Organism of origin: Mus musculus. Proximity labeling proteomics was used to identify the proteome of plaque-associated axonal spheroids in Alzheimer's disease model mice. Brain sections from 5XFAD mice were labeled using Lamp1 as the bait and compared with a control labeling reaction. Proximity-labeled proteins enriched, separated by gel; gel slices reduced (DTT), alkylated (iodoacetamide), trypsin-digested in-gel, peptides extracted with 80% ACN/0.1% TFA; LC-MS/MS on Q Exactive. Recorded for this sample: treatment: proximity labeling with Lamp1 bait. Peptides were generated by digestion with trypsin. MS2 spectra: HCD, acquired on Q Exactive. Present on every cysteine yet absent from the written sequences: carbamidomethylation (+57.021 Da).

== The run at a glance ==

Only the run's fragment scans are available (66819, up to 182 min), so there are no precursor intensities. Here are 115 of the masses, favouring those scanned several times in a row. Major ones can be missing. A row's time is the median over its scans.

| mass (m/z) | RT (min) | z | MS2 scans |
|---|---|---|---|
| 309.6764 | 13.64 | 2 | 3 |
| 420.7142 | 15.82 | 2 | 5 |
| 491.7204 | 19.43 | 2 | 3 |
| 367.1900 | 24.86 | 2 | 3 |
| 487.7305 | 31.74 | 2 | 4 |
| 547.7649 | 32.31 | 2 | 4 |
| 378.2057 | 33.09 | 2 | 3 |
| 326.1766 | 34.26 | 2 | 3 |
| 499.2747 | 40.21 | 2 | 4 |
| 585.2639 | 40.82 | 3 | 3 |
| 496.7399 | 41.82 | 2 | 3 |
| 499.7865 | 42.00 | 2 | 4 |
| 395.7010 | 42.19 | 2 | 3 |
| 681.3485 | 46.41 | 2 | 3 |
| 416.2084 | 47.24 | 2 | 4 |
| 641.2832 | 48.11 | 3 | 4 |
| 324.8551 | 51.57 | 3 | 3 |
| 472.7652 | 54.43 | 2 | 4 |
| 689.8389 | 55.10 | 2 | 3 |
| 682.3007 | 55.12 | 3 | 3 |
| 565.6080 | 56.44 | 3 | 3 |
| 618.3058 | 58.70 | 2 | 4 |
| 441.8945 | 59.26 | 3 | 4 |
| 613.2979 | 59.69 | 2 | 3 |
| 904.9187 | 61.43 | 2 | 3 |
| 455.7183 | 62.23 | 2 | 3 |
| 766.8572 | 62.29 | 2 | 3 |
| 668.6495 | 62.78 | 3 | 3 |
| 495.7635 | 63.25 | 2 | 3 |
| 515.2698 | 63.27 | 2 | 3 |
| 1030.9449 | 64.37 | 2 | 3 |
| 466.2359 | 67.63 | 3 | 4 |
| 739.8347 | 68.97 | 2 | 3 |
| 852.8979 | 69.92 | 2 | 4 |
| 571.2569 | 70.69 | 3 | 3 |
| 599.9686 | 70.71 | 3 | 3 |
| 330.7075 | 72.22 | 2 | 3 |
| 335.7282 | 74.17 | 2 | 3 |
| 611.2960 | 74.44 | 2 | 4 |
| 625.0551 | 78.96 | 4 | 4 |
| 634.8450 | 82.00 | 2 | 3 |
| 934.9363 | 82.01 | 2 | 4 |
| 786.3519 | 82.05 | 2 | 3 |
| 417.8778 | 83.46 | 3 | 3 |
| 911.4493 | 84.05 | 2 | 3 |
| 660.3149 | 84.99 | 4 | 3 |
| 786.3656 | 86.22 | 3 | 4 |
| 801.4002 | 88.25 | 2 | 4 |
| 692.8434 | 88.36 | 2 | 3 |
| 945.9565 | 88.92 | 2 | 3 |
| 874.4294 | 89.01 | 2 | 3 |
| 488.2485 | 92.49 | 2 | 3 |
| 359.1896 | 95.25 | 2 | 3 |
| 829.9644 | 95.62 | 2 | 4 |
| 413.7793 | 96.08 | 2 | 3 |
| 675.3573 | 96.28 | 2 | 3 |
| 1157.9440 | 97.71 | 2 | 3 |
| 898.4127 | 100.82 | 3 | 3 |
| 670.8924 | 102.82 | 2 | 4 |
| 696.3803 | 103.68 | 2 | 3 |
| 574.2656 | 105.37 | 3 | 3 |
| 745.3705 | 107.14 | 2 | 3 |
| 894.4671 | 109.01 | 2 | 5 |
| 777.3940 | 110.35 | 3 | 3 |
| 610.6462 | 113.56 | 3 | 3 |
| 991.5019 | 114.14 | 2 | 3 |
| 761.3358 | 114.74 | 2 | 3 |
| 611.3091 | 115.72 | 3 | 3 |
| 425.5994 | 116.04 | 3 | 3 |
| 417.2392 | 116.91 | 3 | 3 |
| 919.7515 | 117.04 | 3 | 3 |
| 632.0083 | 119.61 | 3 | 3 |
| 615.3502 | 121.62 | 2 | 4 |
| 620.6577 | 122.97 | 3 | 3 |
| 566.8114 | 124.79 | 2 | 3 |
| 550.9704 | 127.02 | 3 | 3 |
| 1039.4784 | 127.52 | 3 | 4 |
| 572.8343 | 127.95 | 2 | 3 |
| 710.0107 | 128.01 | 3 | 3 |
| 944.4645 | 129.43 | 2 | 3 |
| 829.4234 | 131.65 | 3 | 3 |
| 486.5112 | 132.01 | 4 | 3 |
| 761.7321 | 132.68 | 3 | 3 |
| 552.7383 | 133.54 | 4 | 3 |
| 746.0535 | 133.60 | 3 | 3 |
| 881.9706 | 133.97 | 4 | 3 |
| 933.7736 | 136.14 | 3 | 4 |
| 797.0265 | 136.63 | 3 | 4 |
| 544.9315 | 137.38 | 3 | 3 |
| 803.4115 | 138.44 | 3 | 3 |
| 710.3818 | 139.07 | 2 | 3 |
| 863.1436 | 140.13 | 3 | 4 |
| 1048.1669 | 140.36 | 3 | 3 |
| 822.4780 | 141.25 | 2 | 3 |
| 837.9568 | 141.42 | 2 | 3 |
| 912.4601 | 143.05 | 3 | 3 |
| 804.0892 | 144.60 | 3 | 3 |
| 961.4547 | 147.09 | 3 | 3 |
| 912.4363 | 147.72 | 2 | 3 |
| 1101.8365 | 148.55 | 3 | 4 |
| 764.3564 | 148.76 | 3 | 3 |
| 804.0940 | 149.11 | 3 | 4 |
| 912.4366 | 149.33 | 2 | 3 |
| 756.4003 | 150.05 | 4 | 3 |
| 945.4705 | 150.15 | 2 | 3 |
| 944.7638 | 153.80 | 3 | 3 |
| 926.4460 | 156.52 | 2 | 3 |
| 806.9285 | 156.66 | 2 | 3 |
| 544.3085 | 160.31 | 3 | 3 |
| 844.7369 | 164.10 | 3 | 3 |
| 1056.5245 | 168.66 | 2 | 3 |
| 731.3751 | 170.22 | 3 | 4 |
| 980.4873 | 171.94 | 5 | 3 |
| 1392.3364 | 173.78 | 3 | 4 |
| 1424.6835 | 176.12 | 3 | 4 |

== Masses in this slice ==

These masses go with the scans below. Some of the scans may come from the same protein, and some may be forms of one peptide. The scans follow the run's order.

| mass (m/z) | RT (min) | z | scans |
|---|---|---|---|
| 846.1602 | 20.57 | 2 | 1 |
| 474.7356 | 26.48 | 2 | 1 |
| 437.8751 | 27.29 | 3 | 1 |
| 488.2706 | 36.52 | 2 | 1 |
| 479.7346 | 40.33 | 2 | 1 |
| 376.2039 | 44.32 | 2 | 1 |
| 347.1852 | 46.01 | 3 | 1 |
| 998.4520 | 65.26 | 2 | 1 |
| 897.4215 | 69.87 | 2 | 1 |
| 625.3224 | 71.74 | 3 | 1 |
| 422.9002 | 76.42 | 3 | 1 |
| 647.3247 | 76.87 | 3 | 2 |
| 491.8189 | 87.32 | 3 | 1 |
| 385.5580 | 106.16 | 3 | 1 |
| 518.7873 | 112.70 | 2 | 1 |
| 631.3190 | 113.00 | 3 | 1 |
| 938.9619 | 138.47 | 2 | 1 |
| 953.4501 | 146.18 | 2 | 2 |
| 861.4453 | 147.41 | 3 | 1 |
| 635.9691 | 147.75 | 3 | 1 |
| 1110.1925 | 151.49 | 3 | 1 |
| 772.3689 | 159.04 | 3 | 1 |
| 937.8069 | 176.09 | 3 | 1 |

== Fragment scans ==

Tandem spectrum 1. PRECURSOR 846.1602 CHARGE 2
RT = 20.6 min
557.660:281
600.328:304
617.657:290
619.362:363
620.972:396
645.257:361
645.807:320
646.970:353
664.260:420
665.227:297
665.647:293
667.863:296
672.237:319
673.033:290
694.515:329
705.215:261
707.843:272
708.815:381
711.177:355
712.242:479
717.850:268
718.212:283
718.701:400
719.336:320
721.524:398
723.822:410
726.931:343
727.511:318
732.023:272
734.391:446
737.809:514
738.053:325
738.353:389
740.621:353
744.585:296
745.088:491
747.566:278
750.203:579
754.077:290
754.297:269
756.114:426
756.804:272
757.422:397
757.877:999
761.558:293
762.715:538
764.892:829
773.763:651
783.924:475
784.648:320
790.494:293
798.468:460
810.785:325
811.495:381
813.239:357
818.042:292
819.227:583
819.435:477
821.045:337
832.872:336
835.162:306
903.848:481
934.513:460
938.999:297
Rank 1: unknown

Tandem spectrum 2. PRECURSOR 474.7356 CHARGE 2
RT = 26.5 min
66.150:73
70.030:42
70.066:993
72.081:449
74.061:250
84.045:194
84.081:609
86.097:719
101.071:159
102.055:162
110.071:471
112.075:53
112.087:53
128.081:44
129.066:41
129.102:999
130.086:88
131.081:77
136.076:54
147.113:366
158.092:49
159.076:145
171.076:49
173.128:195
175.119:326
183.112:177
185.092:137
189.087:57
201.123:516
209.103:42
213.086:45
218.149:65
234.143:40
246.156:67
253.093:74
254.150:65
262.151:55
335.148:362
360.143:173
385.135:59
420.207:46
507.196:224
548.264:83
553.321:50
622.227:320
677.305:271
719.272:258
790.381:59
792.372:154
Rank 1: ASLEQDSAK
Reliability: 99%
Matched peaks:
* 129.102 = y1-18
* 86.097 = immonium L/I
* 84.081 = immonium K-17
* 201.123 = y2-17
* 147.113 = y1
* 677.305 = y6
* 84.045 = immonium E-18
* 102.055 = immonium E
* 101.071 = immonium Q
* 159.076 = b2
* 130.086 = y1-17
* 548.264 = y5
* 131.081 = a2
* 218.149 = y2
* 254.150 = b3-18
* 420.207 = y4

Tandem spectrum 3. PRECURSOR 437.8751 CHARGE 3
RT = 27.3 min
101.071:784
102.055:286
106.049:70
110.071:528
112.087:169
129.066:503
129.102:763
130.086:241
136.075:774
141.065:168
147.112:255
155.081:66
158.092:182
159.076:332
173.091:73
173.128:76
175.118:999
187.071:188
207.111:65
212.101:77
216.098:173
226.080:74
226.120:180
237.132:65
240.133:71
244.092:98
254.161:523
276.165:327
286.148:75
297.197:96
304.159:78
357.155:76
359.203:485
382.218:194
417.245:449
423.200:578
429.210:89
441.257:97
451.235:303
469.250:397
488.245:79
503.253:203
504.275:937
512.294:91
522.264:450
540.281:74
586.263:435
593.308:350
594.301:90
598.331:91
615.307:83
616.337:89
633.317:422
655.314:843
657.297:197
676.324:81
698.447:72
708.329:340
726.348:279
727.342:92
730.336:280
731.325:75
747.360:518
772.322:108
Rank 1: RPQSADAYM(+15.99)TR
Reliability: 99%
Matched peaks:
* 175.118 = y1
* 655.314 = b6
* 101.071 = immonium Q
* 136.075 = immonium Y
* 423.200 = y3
* 254.161 = b2
* 359.203 = y3-64
* 522.264 = y4-64
* 586.263 = y4
* 469.250 = b4
* 708.329 = b7-18
* 276.165 = y2
* 451.235 = b4-18
* 726.348 = b7
* 657.297 = y5
* 382.218 = b3
* 158.092 = y1-17
* 226.120 = b4-18^2
* 112.087 = immonium R-17
* 772.322 = y6
* 441.257 = a4
* 512.294 = a5
* 212.101 = y3^2
* 540.281 = b5
* 237.132 = b2-17

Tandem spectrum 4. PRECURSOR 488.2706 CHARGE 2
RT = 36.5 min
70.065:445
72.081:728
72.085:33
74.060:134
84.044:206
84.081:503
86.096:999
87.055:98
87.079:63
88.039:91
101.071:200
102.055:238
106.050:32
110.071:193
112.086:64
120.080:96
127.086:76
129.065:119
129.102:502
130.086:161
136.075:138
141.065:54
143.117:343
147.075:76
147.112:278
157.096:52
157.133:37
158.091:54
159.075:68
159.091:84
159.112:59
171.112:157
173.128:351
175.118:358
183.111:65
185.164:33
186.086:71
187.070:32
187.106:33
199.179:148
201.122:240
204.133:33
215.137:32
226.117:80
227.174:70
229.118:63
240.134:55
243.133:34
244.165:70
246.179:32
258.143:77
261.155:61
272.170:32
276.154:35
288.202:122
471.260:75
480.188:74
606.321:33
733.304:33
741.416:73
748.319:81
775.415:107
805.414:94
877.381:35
Rank 1: SLKEEIEK
Reliability: 55%
Other candidates: SLEIKEEK (5%)
More than one peptide fits the precursor and some of the fragments.
Matched peaks under the best match:
* 86.096 = immonium L/I
* 84.081 = immonium K-17
* 129.102 = y1-18
* 173.128 = a2
* 147.112 = y1
* 201.122 = b2
* 102.055 = immonium E
* 84.044 = immonium E-18
* 130.086 = y1-17
* 775.415 = y6
* 258.143 = y2-18
* 183.111 = b2-18
* 276.154 = y2

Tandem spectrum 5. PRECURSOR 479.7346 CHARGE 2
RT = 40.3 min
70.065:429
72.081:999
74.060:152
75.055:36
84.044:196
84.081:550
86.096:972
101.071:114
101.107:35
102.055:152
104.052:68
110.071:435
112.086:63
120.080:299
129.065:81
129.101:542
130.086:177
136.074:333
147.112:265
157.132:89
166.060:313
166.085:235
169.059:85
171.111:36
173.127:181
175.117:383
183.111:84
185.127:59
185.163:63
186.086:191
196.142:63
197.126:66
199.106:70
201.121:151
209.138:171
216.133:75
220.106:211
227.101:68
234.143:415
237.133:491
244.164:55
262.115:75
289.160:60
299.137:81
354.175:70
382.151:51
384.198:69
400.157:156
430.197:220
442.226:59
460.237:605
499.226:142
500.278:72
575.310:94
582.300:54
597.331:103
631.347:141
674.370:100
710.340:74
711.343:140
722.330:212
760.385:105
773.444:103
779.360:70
Rank 1: VHFDPESK
Reliability: 99%
Matched peaks:
* 72.081 = immonium V
* 460.237 = y4
* 84.081 = immonium K-17
* 129.101 = y1-18
* 237.133 = b2
* 110.071 = immonium H
* 70.065 = immonium P
* 234.143 = y2
* 120.080 = immonium F
* 147.112 = y1
* 430.197 = y7^2
* 722.330 = y6
* 84.044 = immonium E-18
* 130.086 = y1-17
* 209.138 = a2
* 400.157 = int(HFD)
* 102.055 = immonium E
* 499.226 = b4
* 216.133 = y2-18
* 199.106 = int(PE-28)
* 384.198 = b3
* 227.101 = int(PE)
* 442.226 = y4-18
* 101.107 = immonium K

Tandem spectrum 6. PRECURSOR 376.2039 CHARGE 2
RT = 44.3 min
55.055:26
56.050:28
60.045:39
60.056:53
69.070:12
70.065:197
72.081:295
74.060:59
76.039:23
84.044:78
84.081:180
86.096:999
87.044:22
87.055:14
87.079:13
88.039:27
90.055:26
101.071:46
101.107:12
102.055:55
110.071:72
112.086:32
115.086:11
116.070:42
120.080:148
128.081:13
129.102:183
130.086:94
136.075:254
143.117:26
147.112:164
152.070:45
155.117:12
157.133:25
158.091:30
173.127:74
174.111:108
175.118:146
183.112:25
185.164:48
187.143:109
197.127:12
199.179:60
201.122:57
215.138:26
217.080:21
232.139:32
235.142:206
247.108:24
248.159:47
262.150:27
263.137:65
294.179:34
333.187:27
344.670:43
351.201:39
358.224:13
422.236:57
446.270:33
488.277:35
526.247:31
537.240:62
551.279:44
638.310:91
Rank 1: LSEAGFK
Reliability: 99%
Matched peaks:
* 86.096 = immonium L/I
* 129.102 = y1-18
* 84.081 = immonium K-17
* 147.112 = y1
* 120.080 = immonium F
* 130.086 = y1-17
* 638.310 = y6
* 84.044 = immonium E-18
* 173.127 = a2
* 201.122 = b2
* 422.236 = y4
* 102.055 = immonium E
* 551.279 = y5
* 60.045 = immonium S
* 351.201 = y3
* 294.179 = y2
* 333.187 = y3-18
* 183.112 = b2-18
* 101.107 = immonium K

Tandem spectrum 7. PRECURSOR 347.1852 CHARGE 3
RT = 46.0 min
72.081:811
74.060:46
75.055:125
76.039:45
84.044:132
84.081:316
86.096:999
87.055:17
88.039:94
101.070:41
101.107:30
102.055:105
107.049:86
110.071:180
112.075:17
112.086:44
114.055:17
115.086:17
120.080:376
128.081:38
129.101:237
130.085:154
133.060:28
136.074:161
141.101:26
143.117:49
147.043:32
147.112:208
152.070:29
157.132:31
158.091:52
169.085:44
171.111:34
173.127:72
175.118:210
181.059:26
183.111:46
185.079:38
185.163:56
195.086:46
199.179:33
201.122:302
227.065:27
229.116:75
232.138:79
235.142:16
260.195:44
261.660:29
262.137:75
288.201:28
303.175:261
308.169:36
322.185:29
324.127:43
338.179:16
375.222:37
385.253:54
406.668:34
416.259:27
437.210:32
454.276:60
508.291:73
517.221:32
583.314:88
Rank 1: VEDLEGHIK
Reliability: 98%
Matched peaks:
* 86.096 = immonium L/I
* 72.081 = immonium V
* 84.081 = immonium K-17
* 201.122 = a2
* 129.101 = y1-18
* 147.112 = y1
* 110.071 = immonium H
* 130.085 = y1-17
* 84.044 = immonium E-18
* 102.055 = immonium E
* 88.039 = immonium D
* 583.314 = y5
* 229.116 = b2
* 454.276 = y4
* 74.060 = y1^2
* 195.086 = int(GH)
* 260.195 = y2
* 324.127 = int(EGH)
* 308.169 = int(GHI)
* 437.210 = int(LEGH)
* 101.107 = immonium K

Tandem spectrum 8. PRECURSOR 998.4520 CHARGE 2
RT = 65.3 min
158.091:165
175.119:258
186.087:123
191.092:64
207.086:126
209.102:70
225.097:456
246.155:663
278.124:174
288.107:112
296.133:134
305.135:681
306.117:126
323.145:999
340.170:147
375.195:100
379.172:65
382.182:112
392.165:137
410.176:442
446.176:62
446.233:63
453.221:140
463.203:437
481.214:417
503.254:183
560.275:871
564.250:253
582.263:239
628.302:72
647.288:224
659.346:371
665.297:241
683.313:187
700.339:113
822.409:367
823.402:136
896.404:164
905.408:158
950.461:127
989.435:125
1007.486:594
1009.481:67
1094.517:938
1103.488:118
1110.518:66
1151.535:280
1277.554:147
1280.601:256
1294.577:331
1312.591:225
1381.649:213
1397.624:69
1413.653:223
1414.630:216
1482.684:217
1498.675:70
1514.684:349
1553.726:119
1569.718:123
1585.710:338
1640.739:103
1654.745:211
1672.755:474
Rank 1: HSVGICGSDVHYWEHGR
Reliability: 45%
Matched peaks:
* 1672.755 = y14
* 225.097 = b2
* 481.214 = y4-17
* 1294.577 = b12-18
* 175.119 = y1
* 1312.591 = b12
* 1654.745 = y14-18
* 158.091 = y1-17
* 207.086 = b2-18
* 1498.675 = b13

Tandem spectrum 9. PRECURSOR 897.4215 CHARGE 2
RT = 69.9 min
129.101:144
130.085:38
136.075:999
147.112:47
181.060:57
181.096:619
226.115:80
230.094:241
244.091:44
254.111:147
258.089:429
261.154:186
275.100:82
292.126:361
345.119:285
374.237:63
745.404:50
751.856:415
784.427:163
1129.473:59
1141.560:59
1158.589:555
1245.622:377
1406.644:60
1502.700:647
Rank 1: YQPCSPSTQEELINK
Reliability: 99%
Matched peaks:
* 136.075 = immonium Y
* 1502.700 = y13
* 1158.589 = y10
* 258.089 = int(PC)
* 751.856 = y13^2
* 1245.622 = y11
* 292.126 = b2
* 345.119 = int(PCS)
* 230.094 = int(PC-28)
* 261.154 = y2
* 129.101 = y1-18
* 275.100 = b2-17
* 226.115 = int(QP)
* 374.237 = y3
* 1141.560 = y10-17
* 745.404 = y6
* 147.112 = y1
* 130.085 = y1-17

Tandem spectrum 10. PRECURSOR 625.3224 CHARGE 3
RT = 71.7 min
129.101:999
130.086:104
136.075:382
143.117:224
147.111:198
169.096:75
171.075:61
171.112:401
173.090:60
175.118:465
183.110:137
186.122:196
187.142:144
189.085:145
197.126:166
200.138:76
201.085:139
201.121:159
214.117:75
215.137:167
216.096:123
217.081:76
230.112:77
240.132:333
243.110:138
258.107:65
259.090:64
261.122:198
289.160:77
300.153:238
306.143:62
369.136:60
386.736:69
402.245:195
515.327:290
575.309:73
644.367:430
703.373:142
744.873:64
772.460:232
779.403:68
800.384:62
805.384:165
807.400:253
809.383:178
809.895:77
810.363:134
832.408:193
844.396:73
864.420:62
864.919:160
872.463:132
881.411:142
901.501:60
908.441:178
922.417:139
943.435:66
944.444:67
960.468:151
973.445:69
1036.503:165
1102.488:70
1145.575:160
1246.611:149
Rank 1: KQEELTDEEKEIINR
Reliability: 99%
Matched peaks:
* 175.118 = y1
* 644.367 = y5
* 240.132 = b2-17
* 515.327 = y4
* 772.460 = y6
* 402.245 = y3
* 809.383 = y13^2
* 864.919 = y14-17^2
* 1145.575 = y9
* 1246.611 = y10
* 289.160 = y2
* 844.396 = b7
* 1102.488 = b9
* 973.445 = b8
* 386.736 = y6^2
* 744.873 = y12^2
* 800.384 = y13-18^2
* 864.420 = y14-18^2
* 901.501 = y7

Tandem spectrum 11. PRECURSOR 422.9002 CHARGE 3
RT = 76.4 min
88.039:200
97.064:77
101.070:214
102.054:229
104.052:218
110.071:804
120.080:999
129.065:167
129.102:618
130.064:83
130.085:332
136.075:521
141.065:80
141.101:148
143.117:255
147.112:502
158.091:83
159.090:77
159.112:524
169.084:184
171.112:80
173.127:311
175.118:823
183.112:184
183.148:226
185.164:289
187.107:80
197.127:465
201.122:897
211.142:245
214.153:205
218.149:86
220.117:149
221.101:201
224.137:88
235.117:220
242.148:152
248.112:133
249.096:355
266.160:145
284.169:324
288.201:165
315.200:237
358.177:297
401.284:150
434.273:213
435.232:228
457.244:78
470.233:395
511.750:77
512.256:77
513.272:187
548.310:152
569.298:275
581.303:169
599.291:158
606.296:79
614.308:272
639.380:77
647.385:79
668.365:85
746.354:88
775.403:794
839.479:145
Rank 1: QLPLM(+15.99)VVGEHK
Reliability: 99%
Matched peaks:
* 110.071 = immonium H
* 129.102 = y1-18
* 147.112 = y1
* 470.233 = y4
* 130.085 = y1-17
* 284.169 = y2
* 358.177 = int(PLM(+15.99))
* 569.298 = y5
* 102.054 = immonium E
* 104.052 = immonium M
* 101.070 = a1
* 434.273 = b4-18
* 214.153 = a2
* 513.272 = y9^2
* 581.303 = b5-18
* 242.148 = b2
* 266.160 = y2-18
* 224.137 = b2-18
* 668.365 = y6
* 457.244 = int(PLM(+15.99)V)

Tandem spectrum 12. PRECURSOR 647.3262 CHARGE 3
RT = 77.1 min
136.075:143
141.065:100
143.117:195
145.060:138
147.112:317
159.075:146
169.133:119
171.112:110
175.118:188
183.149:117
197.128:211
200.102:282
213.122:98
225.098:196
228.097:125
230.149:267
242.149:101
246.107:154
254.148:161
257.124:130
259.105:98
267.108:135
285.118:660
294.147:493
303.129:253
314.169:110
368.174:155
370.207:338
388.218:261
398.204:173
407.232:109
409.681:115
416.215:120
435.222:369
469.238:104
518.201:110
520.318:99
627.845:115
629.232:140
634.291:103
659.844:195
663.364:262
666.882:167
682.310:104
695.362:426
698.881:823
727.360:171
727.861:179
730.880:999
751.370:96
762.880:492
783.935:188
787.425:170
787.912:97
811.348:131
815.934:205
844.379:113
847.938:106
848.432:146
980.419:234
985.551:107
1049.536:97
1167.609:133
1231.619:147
Rank 1: SGTGIAAM(+31.99)SVMRPELIM(+15.99)K
Reliability: 45%
Other candidates: SGTGIAAMSVM(+31.99)RPELIM(+15.99)K (40%)
Localization is not certain.
Matched peaks under the best match:
* 730.880 = y13-64^2
* 285.118 = b4-18
* 294.147 = y2
* 762.880 = y13^2
* 695.362 = y12-64^2
* 147.112 = y1
* 230.149 = y2-64
* 388.218 = a5
* 303.129 = b4
* 815.934 = y15-64^2
* 727.861 = y12^2 13C
* 398.204 = b5-18
* 727.360 = y12^2
* 246.107 = b3
* 848.432 = y15^2 13C
* 145.060 = b2
* 228.097 = b3-18
* 416.215 = b5
* 407.232 = y3
* 847.938 = y15^2
* 469.238 = b6-18
* 242.149 = int(GIA)
* 520.318 = y4

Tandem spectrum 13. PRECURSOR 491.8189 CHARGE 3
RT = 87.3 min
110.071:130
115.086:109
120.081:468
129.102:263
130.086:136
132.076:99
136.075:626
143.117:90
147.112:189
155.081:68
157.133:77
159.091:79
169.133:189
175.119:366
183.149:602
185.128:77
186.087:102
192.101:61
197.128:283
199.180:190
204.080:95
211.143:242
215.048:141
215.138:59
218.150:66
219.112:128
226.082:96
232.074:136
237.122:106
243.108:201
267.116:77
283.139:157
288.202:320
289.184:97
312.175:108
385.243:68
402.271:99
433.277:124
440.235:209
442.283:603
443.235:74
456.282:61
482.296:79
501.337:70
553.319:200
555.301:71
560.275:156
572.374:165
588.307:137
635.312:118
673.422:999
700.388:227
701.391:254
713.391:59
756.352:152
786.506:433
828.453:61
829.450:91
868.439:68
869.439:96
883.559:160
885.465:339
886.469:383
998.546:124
Rank 1: none found

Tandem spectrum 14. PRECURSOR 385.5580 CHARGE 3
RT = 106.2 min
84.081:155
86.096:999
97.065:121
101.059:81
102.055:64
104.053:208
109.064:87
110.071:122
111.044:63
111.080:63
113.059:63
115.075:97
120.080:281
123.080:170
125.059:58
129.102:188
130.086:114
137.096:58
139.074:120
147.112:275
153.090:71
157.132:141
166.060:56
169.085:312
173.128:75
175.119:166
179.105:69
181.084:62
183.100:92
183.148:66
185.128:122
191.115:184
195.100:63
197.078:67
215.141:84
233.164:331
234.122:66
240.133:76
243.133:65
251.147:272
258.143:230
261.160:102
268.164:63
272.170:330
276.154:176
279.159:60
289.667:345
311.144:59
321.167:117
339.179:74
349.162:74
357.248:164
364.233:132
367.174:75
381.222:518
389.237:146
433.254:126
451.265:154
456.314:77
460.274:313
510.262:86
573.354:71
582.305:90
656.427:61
Rank 1: LHISMLALEK
Reliability: 99%
Matched peaks:
* 86.096 = immonium L/I
* 460.274 = y4
* 147.112 = y1
* 251.147 = b2
* 258.143 = y2-18
* 104.053 = immonium M
* 129.102 = y1-18
* 276.154 = y2
* 84.081 = immonium K-17
* 451.265 = b4
* 389.237 = y3
* 364.233 = b3
* 433.254 = b4-18
* 110.071 = immonium H
* 130.086 = y1-17
* 582.305 = b5
* 573.354 = y5
* 102.055 = immonium E

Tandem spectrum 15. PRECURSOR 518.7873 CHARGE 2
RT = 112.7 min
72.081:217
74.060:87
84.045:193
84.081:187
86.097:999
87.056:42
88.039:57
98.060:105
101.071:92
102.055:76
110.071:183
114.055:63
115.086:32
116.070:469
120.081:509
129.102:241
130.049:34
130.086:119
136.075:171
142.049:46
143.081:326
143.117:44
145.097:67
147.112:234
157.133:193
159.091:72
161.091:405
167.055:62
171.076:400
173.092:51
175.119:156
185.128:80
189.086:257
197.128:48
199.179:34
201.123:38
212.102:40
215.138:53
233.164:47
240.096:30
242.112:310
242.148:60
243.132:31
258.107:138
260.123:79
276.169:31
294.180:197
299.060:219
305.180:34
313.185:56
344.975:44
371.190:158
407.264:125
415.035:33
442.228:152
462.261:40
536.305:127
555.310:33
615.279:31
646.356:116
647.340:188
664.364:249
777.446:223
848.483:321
Rank 1: no peptide assigned

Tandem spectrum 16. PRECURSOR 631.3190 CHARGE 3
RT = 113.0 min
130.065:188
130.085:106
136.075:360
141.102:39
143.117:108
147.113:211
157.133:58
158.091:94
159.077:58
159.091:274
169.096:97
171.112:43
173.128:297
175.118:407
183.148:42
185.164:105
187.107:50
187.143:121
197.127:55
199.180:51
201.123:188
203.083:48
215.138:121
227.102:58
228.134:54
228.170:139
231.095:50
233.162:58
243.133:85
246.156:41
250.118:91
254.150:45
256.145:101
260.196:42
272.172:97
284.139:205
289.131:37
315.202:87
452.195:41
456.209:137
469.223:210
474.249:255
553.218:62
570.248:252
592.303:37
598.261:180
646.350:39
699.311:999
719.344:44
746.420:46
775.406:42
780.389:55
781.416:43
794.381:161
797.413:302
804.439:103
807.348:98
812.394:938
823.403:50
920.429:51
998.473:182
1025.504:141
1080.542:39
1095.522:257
Rank 1: VKPASAENPWLTEYMR
Reliability: 99%
Matched peaks:
* 699.311 = y5
* 812.394 = y6
* 175.118 = y1
* 136.075 = immonium Y
* 797.413 = b8
* 159.091 = immonium W
* 1095.522 = y8
* 570.248 = int(PASAEN)
* 469.223 = y3
* 284.139 = int(PW)
* 998.473 = y7
* 598.261 = y4
* 794.381 = y6-18
* 228.170 = b2
* 456.209 = int(PASAE)
* 215.138 = int(LT)
* 187.143 = int(LT-28)
* 256.145 = int(PW-28)
* 169.096 = int(PA)
* 158.091 = y1-17
* 159.077 = int(AS)
* 780.389 = b8-17
* 197.127 = int(LT-18)
* 231.095 = int(TE)
* 452.195 = y3-17
* 1080.542 = b10
* 141.102 = int(PA-28)
* 289.131 = y2-17

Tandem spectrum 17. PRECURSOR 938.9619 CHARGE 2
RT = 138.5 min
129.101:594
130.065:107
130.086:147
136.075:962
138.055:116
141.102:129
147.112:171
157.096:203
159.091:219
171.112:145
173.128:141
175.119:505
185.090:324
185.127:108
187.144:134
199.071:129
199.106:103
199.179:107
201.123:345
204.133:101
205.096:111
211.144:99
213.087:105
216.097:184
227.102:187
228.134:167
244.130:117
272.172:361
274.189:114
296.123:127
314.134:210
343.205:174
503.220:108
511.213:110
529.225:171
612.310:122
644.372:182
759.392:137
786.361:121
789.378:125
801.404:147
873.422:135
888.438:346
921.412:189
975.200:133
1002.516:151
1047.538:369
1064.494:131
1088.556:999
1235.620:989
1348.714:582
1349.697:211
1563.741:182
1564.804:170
Rank 1: SPESQLFSIEDIQEVR
Reliability: 90%
Matched peaks:
* 1088.556 = y9
* 1235.620 = y10
* 1348.714 = y11
* 175.119 = y1
* 888.438 = y7
* 201.123 = int(SI)
* 185.090 = b2
* 314.134 = b3
* 157.096 = a2
* 227.102 = int(PE)
* 216.097 = int(SQ)
* 644.372 = y5
* 529.225 = b5
* 173.128 = int(SI-28)
* 759.392 = y6
* 296.123 = b3-18
* 789.378 = b7
* 274.189 = y2
* 511.213 = b5-18
* 199.106 = int(PE-28)

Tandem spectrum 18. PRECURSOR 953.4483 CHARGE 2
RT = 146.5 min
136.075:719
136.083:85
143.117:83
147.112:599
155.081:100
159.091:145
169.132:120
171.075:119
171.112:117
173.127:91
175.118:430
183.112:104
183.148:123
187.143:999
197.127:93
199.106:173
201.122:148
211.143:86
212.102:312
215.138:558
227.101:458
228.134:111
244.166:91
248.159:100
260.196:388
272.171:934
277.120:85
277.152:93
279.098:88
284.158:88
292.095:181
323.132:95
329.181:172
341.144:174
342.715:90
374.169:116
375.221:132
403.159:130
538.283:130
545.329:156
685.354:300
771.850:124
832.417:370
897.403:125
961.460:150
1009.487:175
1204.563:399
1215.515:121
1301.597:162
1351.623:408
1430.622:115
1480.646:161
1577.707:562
Rank 1: TLNPEFNEEFFYDIK
Reliability: 99%
Matched peaks:
* 187.143 = a2
* 136.075 = immonium Y
* 147.112 = y1
* 1577.707 = y12
* 215.138 = b2
* 227.101 = int(PE)
* 1351.623 = y10
* 1204.563 = y9
* 260.196 = y2
* 832.417 = y6
* 212.102 = int(NP)
* 685.354 = y5
* 341.144 = int(NPE)
* 199.106 = int(PE-28)
* 329.181 = b3
* 1480.646 = y11
* 961.460 = y7
* 375.221 = y3
* 538.283 = y4
* 374.169 = int(PEF)
* 228.134 = int(LN)
* 323.132 = int(NPE-18)
* 197.127 = b2-18
* 279.098 = int(YD)

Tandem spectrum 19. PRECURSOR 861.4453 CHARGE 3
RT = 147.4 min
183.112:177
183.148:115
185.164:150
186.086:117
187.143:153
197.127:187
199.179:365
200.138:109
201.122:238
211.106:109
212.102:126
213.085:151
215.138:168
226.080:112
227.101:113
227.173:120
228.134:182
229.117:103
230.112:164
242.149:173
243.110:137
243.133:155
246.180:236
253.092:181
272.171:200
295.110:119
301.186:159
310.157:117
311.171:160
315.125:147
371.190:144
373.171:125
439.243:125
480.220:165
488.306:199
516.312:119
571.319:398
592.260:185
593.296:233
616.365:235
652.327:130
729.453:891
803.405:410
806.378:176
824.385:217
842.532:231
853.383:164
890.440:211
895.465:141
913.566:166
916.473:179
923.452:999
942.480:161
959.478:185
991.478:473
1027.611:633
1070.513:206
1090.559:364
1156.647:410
Rank 1: VQHDLSSGVFNNQENAIIQEIVK
Reliability: 99%
Matched peaks:
* 923.452 = b9
* 729.453 = y6
* 1027.611 = y9
* 1156.647 = y10
* 199.179 = int(II-28)
* 201.122 = int(LS)
* 246.180 = y2
* 616.365 = y5
* 593.296 = b5
* 842.532 = y7
* 824.385 = b8
* 1070.513 = b10
* 488.306 = y4
* 228.134 = b2
* 253.092 = int(HD)
* 183.112 = int(LS-18)
* 806.378 = b8-18
* 242.149 = int(IQ)
* 215.138 = int(EI-28)
* 913.566 = y8
* 480.220 = b4
* 243.133 = int(EI)
* 371.190 = int(IQE)
* 895.465 = a9
* 243.110 = int(NQ)
* 227.173 = int(II)
* 186.086 = int(NA)
* 200.138 = a2
* 211.106 = b2-17
* 229.117 = int(DL)

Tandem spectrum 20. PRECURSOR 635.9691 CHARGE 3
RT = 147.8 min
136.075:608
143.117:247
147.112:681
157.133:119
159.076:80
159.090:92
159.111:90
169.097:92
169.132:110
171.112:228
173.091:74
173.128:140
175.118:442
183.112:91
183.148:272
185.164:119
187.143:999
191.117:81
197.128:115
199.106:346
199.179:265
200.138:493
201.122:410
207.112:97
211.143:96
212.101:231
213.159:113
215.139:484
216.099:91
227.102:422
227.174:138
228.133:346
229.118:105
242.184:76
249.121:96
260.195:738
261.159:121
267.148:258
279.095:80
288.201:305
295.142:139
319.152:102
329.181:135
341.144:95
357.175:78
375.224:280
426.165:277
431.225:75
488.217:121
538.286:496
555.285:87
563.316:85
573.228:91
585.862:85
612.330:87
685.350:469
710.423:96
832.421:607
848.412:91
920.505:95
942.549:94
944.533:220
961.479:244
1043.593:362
The same neutral mass as scan 18, in a different charge state. Recurring here: scan 18's b3, y1, y2, y3, y4, y5, y6 and y7.
Rank 1: TLNPEFNEEFFYDIK
Reliability: 99%
Matched peaks:
* 187.143 = a2
* 260.195 = y2
* 147.112 = y1
* 136.075 = immonium Y
* 832.421 = y6
* 538.286 = y4
* 200.138 = int(LN-28)
* 215.139 = b2
* 685.350 = y5
* 227.102 = int(PE)
* 201.122 = int(DI-28)
* 199.106 = int(PE-28)
* 228.133 = int(LN)
* 375.224 = y3
* 426.165 = int(FYD)
* 267.148 = int(FF-28)
* 961.479 = y7
* 212.101 = int(NP)
* 295.142 = int(FF)
* 329.181 = b3
* 197.128 = b2-18
* 229.118 = int(DI)
* 341.144 = int(NPE)
* 555.285 = b5
* 279.095 = int(YD)
* 242.184 = y2-18

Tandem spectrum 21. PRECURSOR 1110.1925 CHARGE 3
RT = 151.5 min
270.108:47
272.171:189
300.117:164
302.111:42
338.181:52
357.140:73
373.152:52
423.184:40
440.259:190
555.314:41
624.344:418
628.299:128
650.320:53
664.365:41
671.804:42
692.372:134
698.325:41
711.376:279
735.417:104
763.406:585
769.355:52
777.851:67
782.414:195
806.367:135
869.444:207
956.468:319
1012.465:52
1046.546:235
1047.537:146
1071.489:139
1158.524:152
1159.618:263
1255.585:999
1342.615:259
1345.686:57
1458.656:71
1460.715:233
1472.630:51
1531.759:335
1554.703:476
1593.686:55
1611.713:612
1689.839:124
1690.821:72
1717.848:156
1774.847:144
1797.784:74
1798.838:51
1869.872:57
Rank 1: LLEQAHAPWLWDAWGPDSPSDSSASPSPAPR
Reliability: 99%
Matched peaks:
* 1255.585 = y13
* 1611.713 = y17
* 763.406 = b7
* 1554.703 = y16
* 624.344 = y6
* 1531.759 = b13
* 956.468 = y10
* 711.376 = y7
* 1159.618 = b10
* 1342.615 = y14
* 1046.546 = b9
* 1460.715 = b12
* 869.444 = y9
* 782.414 = y8
* 440.259 = y4
* 272.171 = y2
* 300.117 = int(PDS)
* 1717.848 = b14
* 1158.524 = y12
* 1774.847 = b15
* 1071.489 = y11
* 806.367 = y17^2
* 692.372 = b6
* 628.299 = y13^2
* 1689.839 = a14
* 1797.784 = y18
* 357.140 = int(GPDS)
* 777.851 = y16^2
* 1345.686 = b11
* 1593.686 = y17-18
* 769.355 = y16-17^2
* 338.181 = b6-17^2
* 270.108 = int(GPD)
* 671.804 = y14^2
* 302.111 = int(WD)
* 698.325 = int(PWLWD)
* 555.314 = b5

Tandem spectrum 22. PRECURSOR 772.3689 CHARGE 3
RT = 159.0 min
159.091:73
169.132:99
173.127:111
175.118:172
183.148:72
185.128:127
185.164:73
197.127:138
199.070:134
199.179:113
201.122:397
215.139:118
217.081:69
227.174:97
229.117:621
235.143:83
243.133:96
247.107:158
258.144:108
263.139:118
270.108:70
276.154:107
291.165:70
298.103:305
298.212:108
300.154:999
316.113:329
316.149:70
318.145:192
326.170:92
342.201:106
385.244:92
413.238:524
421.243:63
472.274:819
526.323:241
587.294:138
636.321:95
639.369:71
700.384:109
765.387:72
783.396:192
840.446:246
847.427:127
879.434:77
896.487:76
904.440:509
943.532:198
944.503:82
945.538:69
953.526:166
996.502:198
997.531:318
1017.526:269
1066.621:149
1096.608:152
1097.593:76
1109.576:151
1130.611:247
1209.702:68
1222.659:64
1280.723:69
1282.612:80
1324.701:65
Rank 1: (+42.01)-GSELESAM(+15.99)ETLINVFHAHSGK
Reliability: 90%
Matched peaks:
* 316.113 = b3
* 298.103 = b3-18
* 996.502 = y9
* 783.396 = y7
* 1109.576 = y10
* 636.321 = y6
* 879.434 = y16^2
* 765.387 = y7-18
* 291.165 = y3
* 1222.659 = y11
Probably co-isolated: DLAILLGM(+15.99)LDPVEK, charge 2, m/z 771.93; its peaks: b2 229.117, y2 276.154, b3 300.154, b4 413.238, y4 472.274, b5 526.323, y6 700.384, y7 847.427, y8 904.440, y9 1017.526, y10 1130.611

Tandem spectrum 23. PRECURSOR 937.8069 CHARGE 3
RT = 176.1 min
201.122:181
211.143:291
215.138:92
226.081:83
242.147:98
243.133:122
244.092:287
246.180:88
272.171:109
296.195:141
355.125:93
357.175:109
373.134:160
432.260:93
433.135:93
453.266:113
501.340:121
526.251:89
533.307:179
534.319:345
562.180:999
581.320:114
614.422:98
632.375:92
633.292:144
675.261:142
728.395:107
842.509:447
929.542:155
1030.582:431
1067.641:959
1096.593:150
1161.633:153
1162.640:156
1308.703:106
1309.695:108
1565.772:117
Rank 1: (+42.01)-M(+15.99)ENEIFTPLLEQFMTSPLVTWVK
Reliability: 99%
Matched peaks:
* 562.180 = b4
* 842.509 = y7
* 1030.582 = y9
* 211.143 = int(PL)
* 244.092 = int(EN)
* 201.122 = int(VT)
* 533.307 = y4
* 373.134 = int(ENE)
* 1162.640 = y10 13C
* 929.542 = y8
* 1161.633 = y10
* 675.261 = b5
* 243.133 = int(EI)
* 1565.772 = y13
* 581.320 = y10^2
* 453.266 = int(PLLE)
* 357.175 = int(NEI)
* 728.395 = int(PLLEQF)
* 1308.703 = y11
* 432.260 = y3
* 355.125 = int(ENE-18)
* 433.135 = b3
* 215.138 = int(EI-28)
* 632.375 = y5
* 246.180 = y2
* 226.081 = int(EN-18)

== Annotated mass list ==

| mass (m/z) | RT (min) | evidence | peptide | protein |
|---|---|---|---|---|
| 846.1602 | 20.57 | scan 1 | no label | - |
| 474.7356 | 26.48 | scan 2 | ASLEQDSAK | Eea1 |
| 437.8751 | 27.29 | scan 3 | RPQSADAYM(+15.99)TR | Wdr47 |
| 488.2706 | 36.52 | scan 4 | SLKEEIEK (uncertain) | - |
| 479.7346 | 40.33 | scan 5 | VHFDPESK | Gfm1 |
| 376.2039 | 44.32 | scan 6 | LSEAGFK | Wdr47 |
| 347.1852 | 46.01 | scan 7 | VEDLEGHIK | Eea1 |
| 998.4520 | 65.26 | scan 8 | HSVGICGSDVHYWEHGR (only a guess) | Sord, if the peptide is right |
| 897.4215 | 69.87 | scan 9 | YQPCSPSTQEELINK | Gfm1 |
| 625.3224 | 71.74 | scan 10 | KQEELTDEEKEIINR | Rph3a |
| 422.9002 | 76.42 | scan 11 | QLPLM(+15.99)VVGEHK | Wdr47 |
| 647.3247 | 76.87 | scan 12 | SGTGIAAM(+31.99)SVMRPELIM(+15.99)K (site uncertain) | Atp6v0c |
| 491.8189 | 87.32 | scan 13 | no label | - |
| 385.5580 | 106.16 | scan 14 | LHISMLALEK | Wdr47 |
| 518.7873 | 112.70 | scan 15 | no label | - |
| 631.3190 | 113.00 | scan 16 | VKPASAENPWLTEYMR | Ccsap |
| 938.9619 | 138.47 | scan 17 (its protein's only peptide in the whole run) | SPESQLFSIEDIQEVR | Plcd1 (rests on one peptide) |
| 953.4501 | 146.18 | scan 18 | TLNPEFNEEFFYDIK | Rph3a |
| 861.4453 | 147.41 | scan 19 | VQHDLSSGVFNNQENAIIQEIVK | Hcn2 |
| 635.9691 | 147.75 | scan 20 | TLNPEFNEEFFYDIK | Rph3a |
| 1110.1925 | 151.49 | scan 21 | LLEQAHAPWLWDAWGPDSPSDSSASPSPAPR | Ccsap |
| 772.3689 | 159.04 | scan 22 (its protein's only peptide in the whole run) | (+42.01)-GSELESAM(+15.99)ETLINVFHAHSGK | S100a1 (rests on one peptide) |
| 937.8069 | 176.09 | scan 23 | (+42.01)-M(+15.99)ENEIFTPLLEQFMTSPLVTWVK | Ccdc88a |

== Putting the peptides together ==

- Scans 2 and 7: 2 peptides of Early endosome antigen 1 (Eea1, Q8BL66). These scans cover residues 725-733 and 1085-1093 of its 1411 residues.
- Scans 3, 6, 11 and 14: 4 peptides of WD repeat-containing protein 47 (Wdr47, Q8CGF6). These scans cover residues 27-36, 182-188, 301-311 and 879-889 of its 920 residues.
- Scans 5 and 9: 2 peptides of Elongation factor G, mitochondrial (Gfm1, Q8K0D5). These scans cover residues 482-489 and 720-734 of its 751 residues.
- Scans 10, 18 and 20: 2 peptides of Rabphilin-3A (Rph3a, P47708). These scans cover residues 42-56 and 599-613 of its 681 residues.
- Scans 16 and 21: 2 peptides of Centriole, cilia and spindle-associated protein (Ccsap, Q8QZT2). These scans cover residues 39-69 and 231-246 of its 252 residues.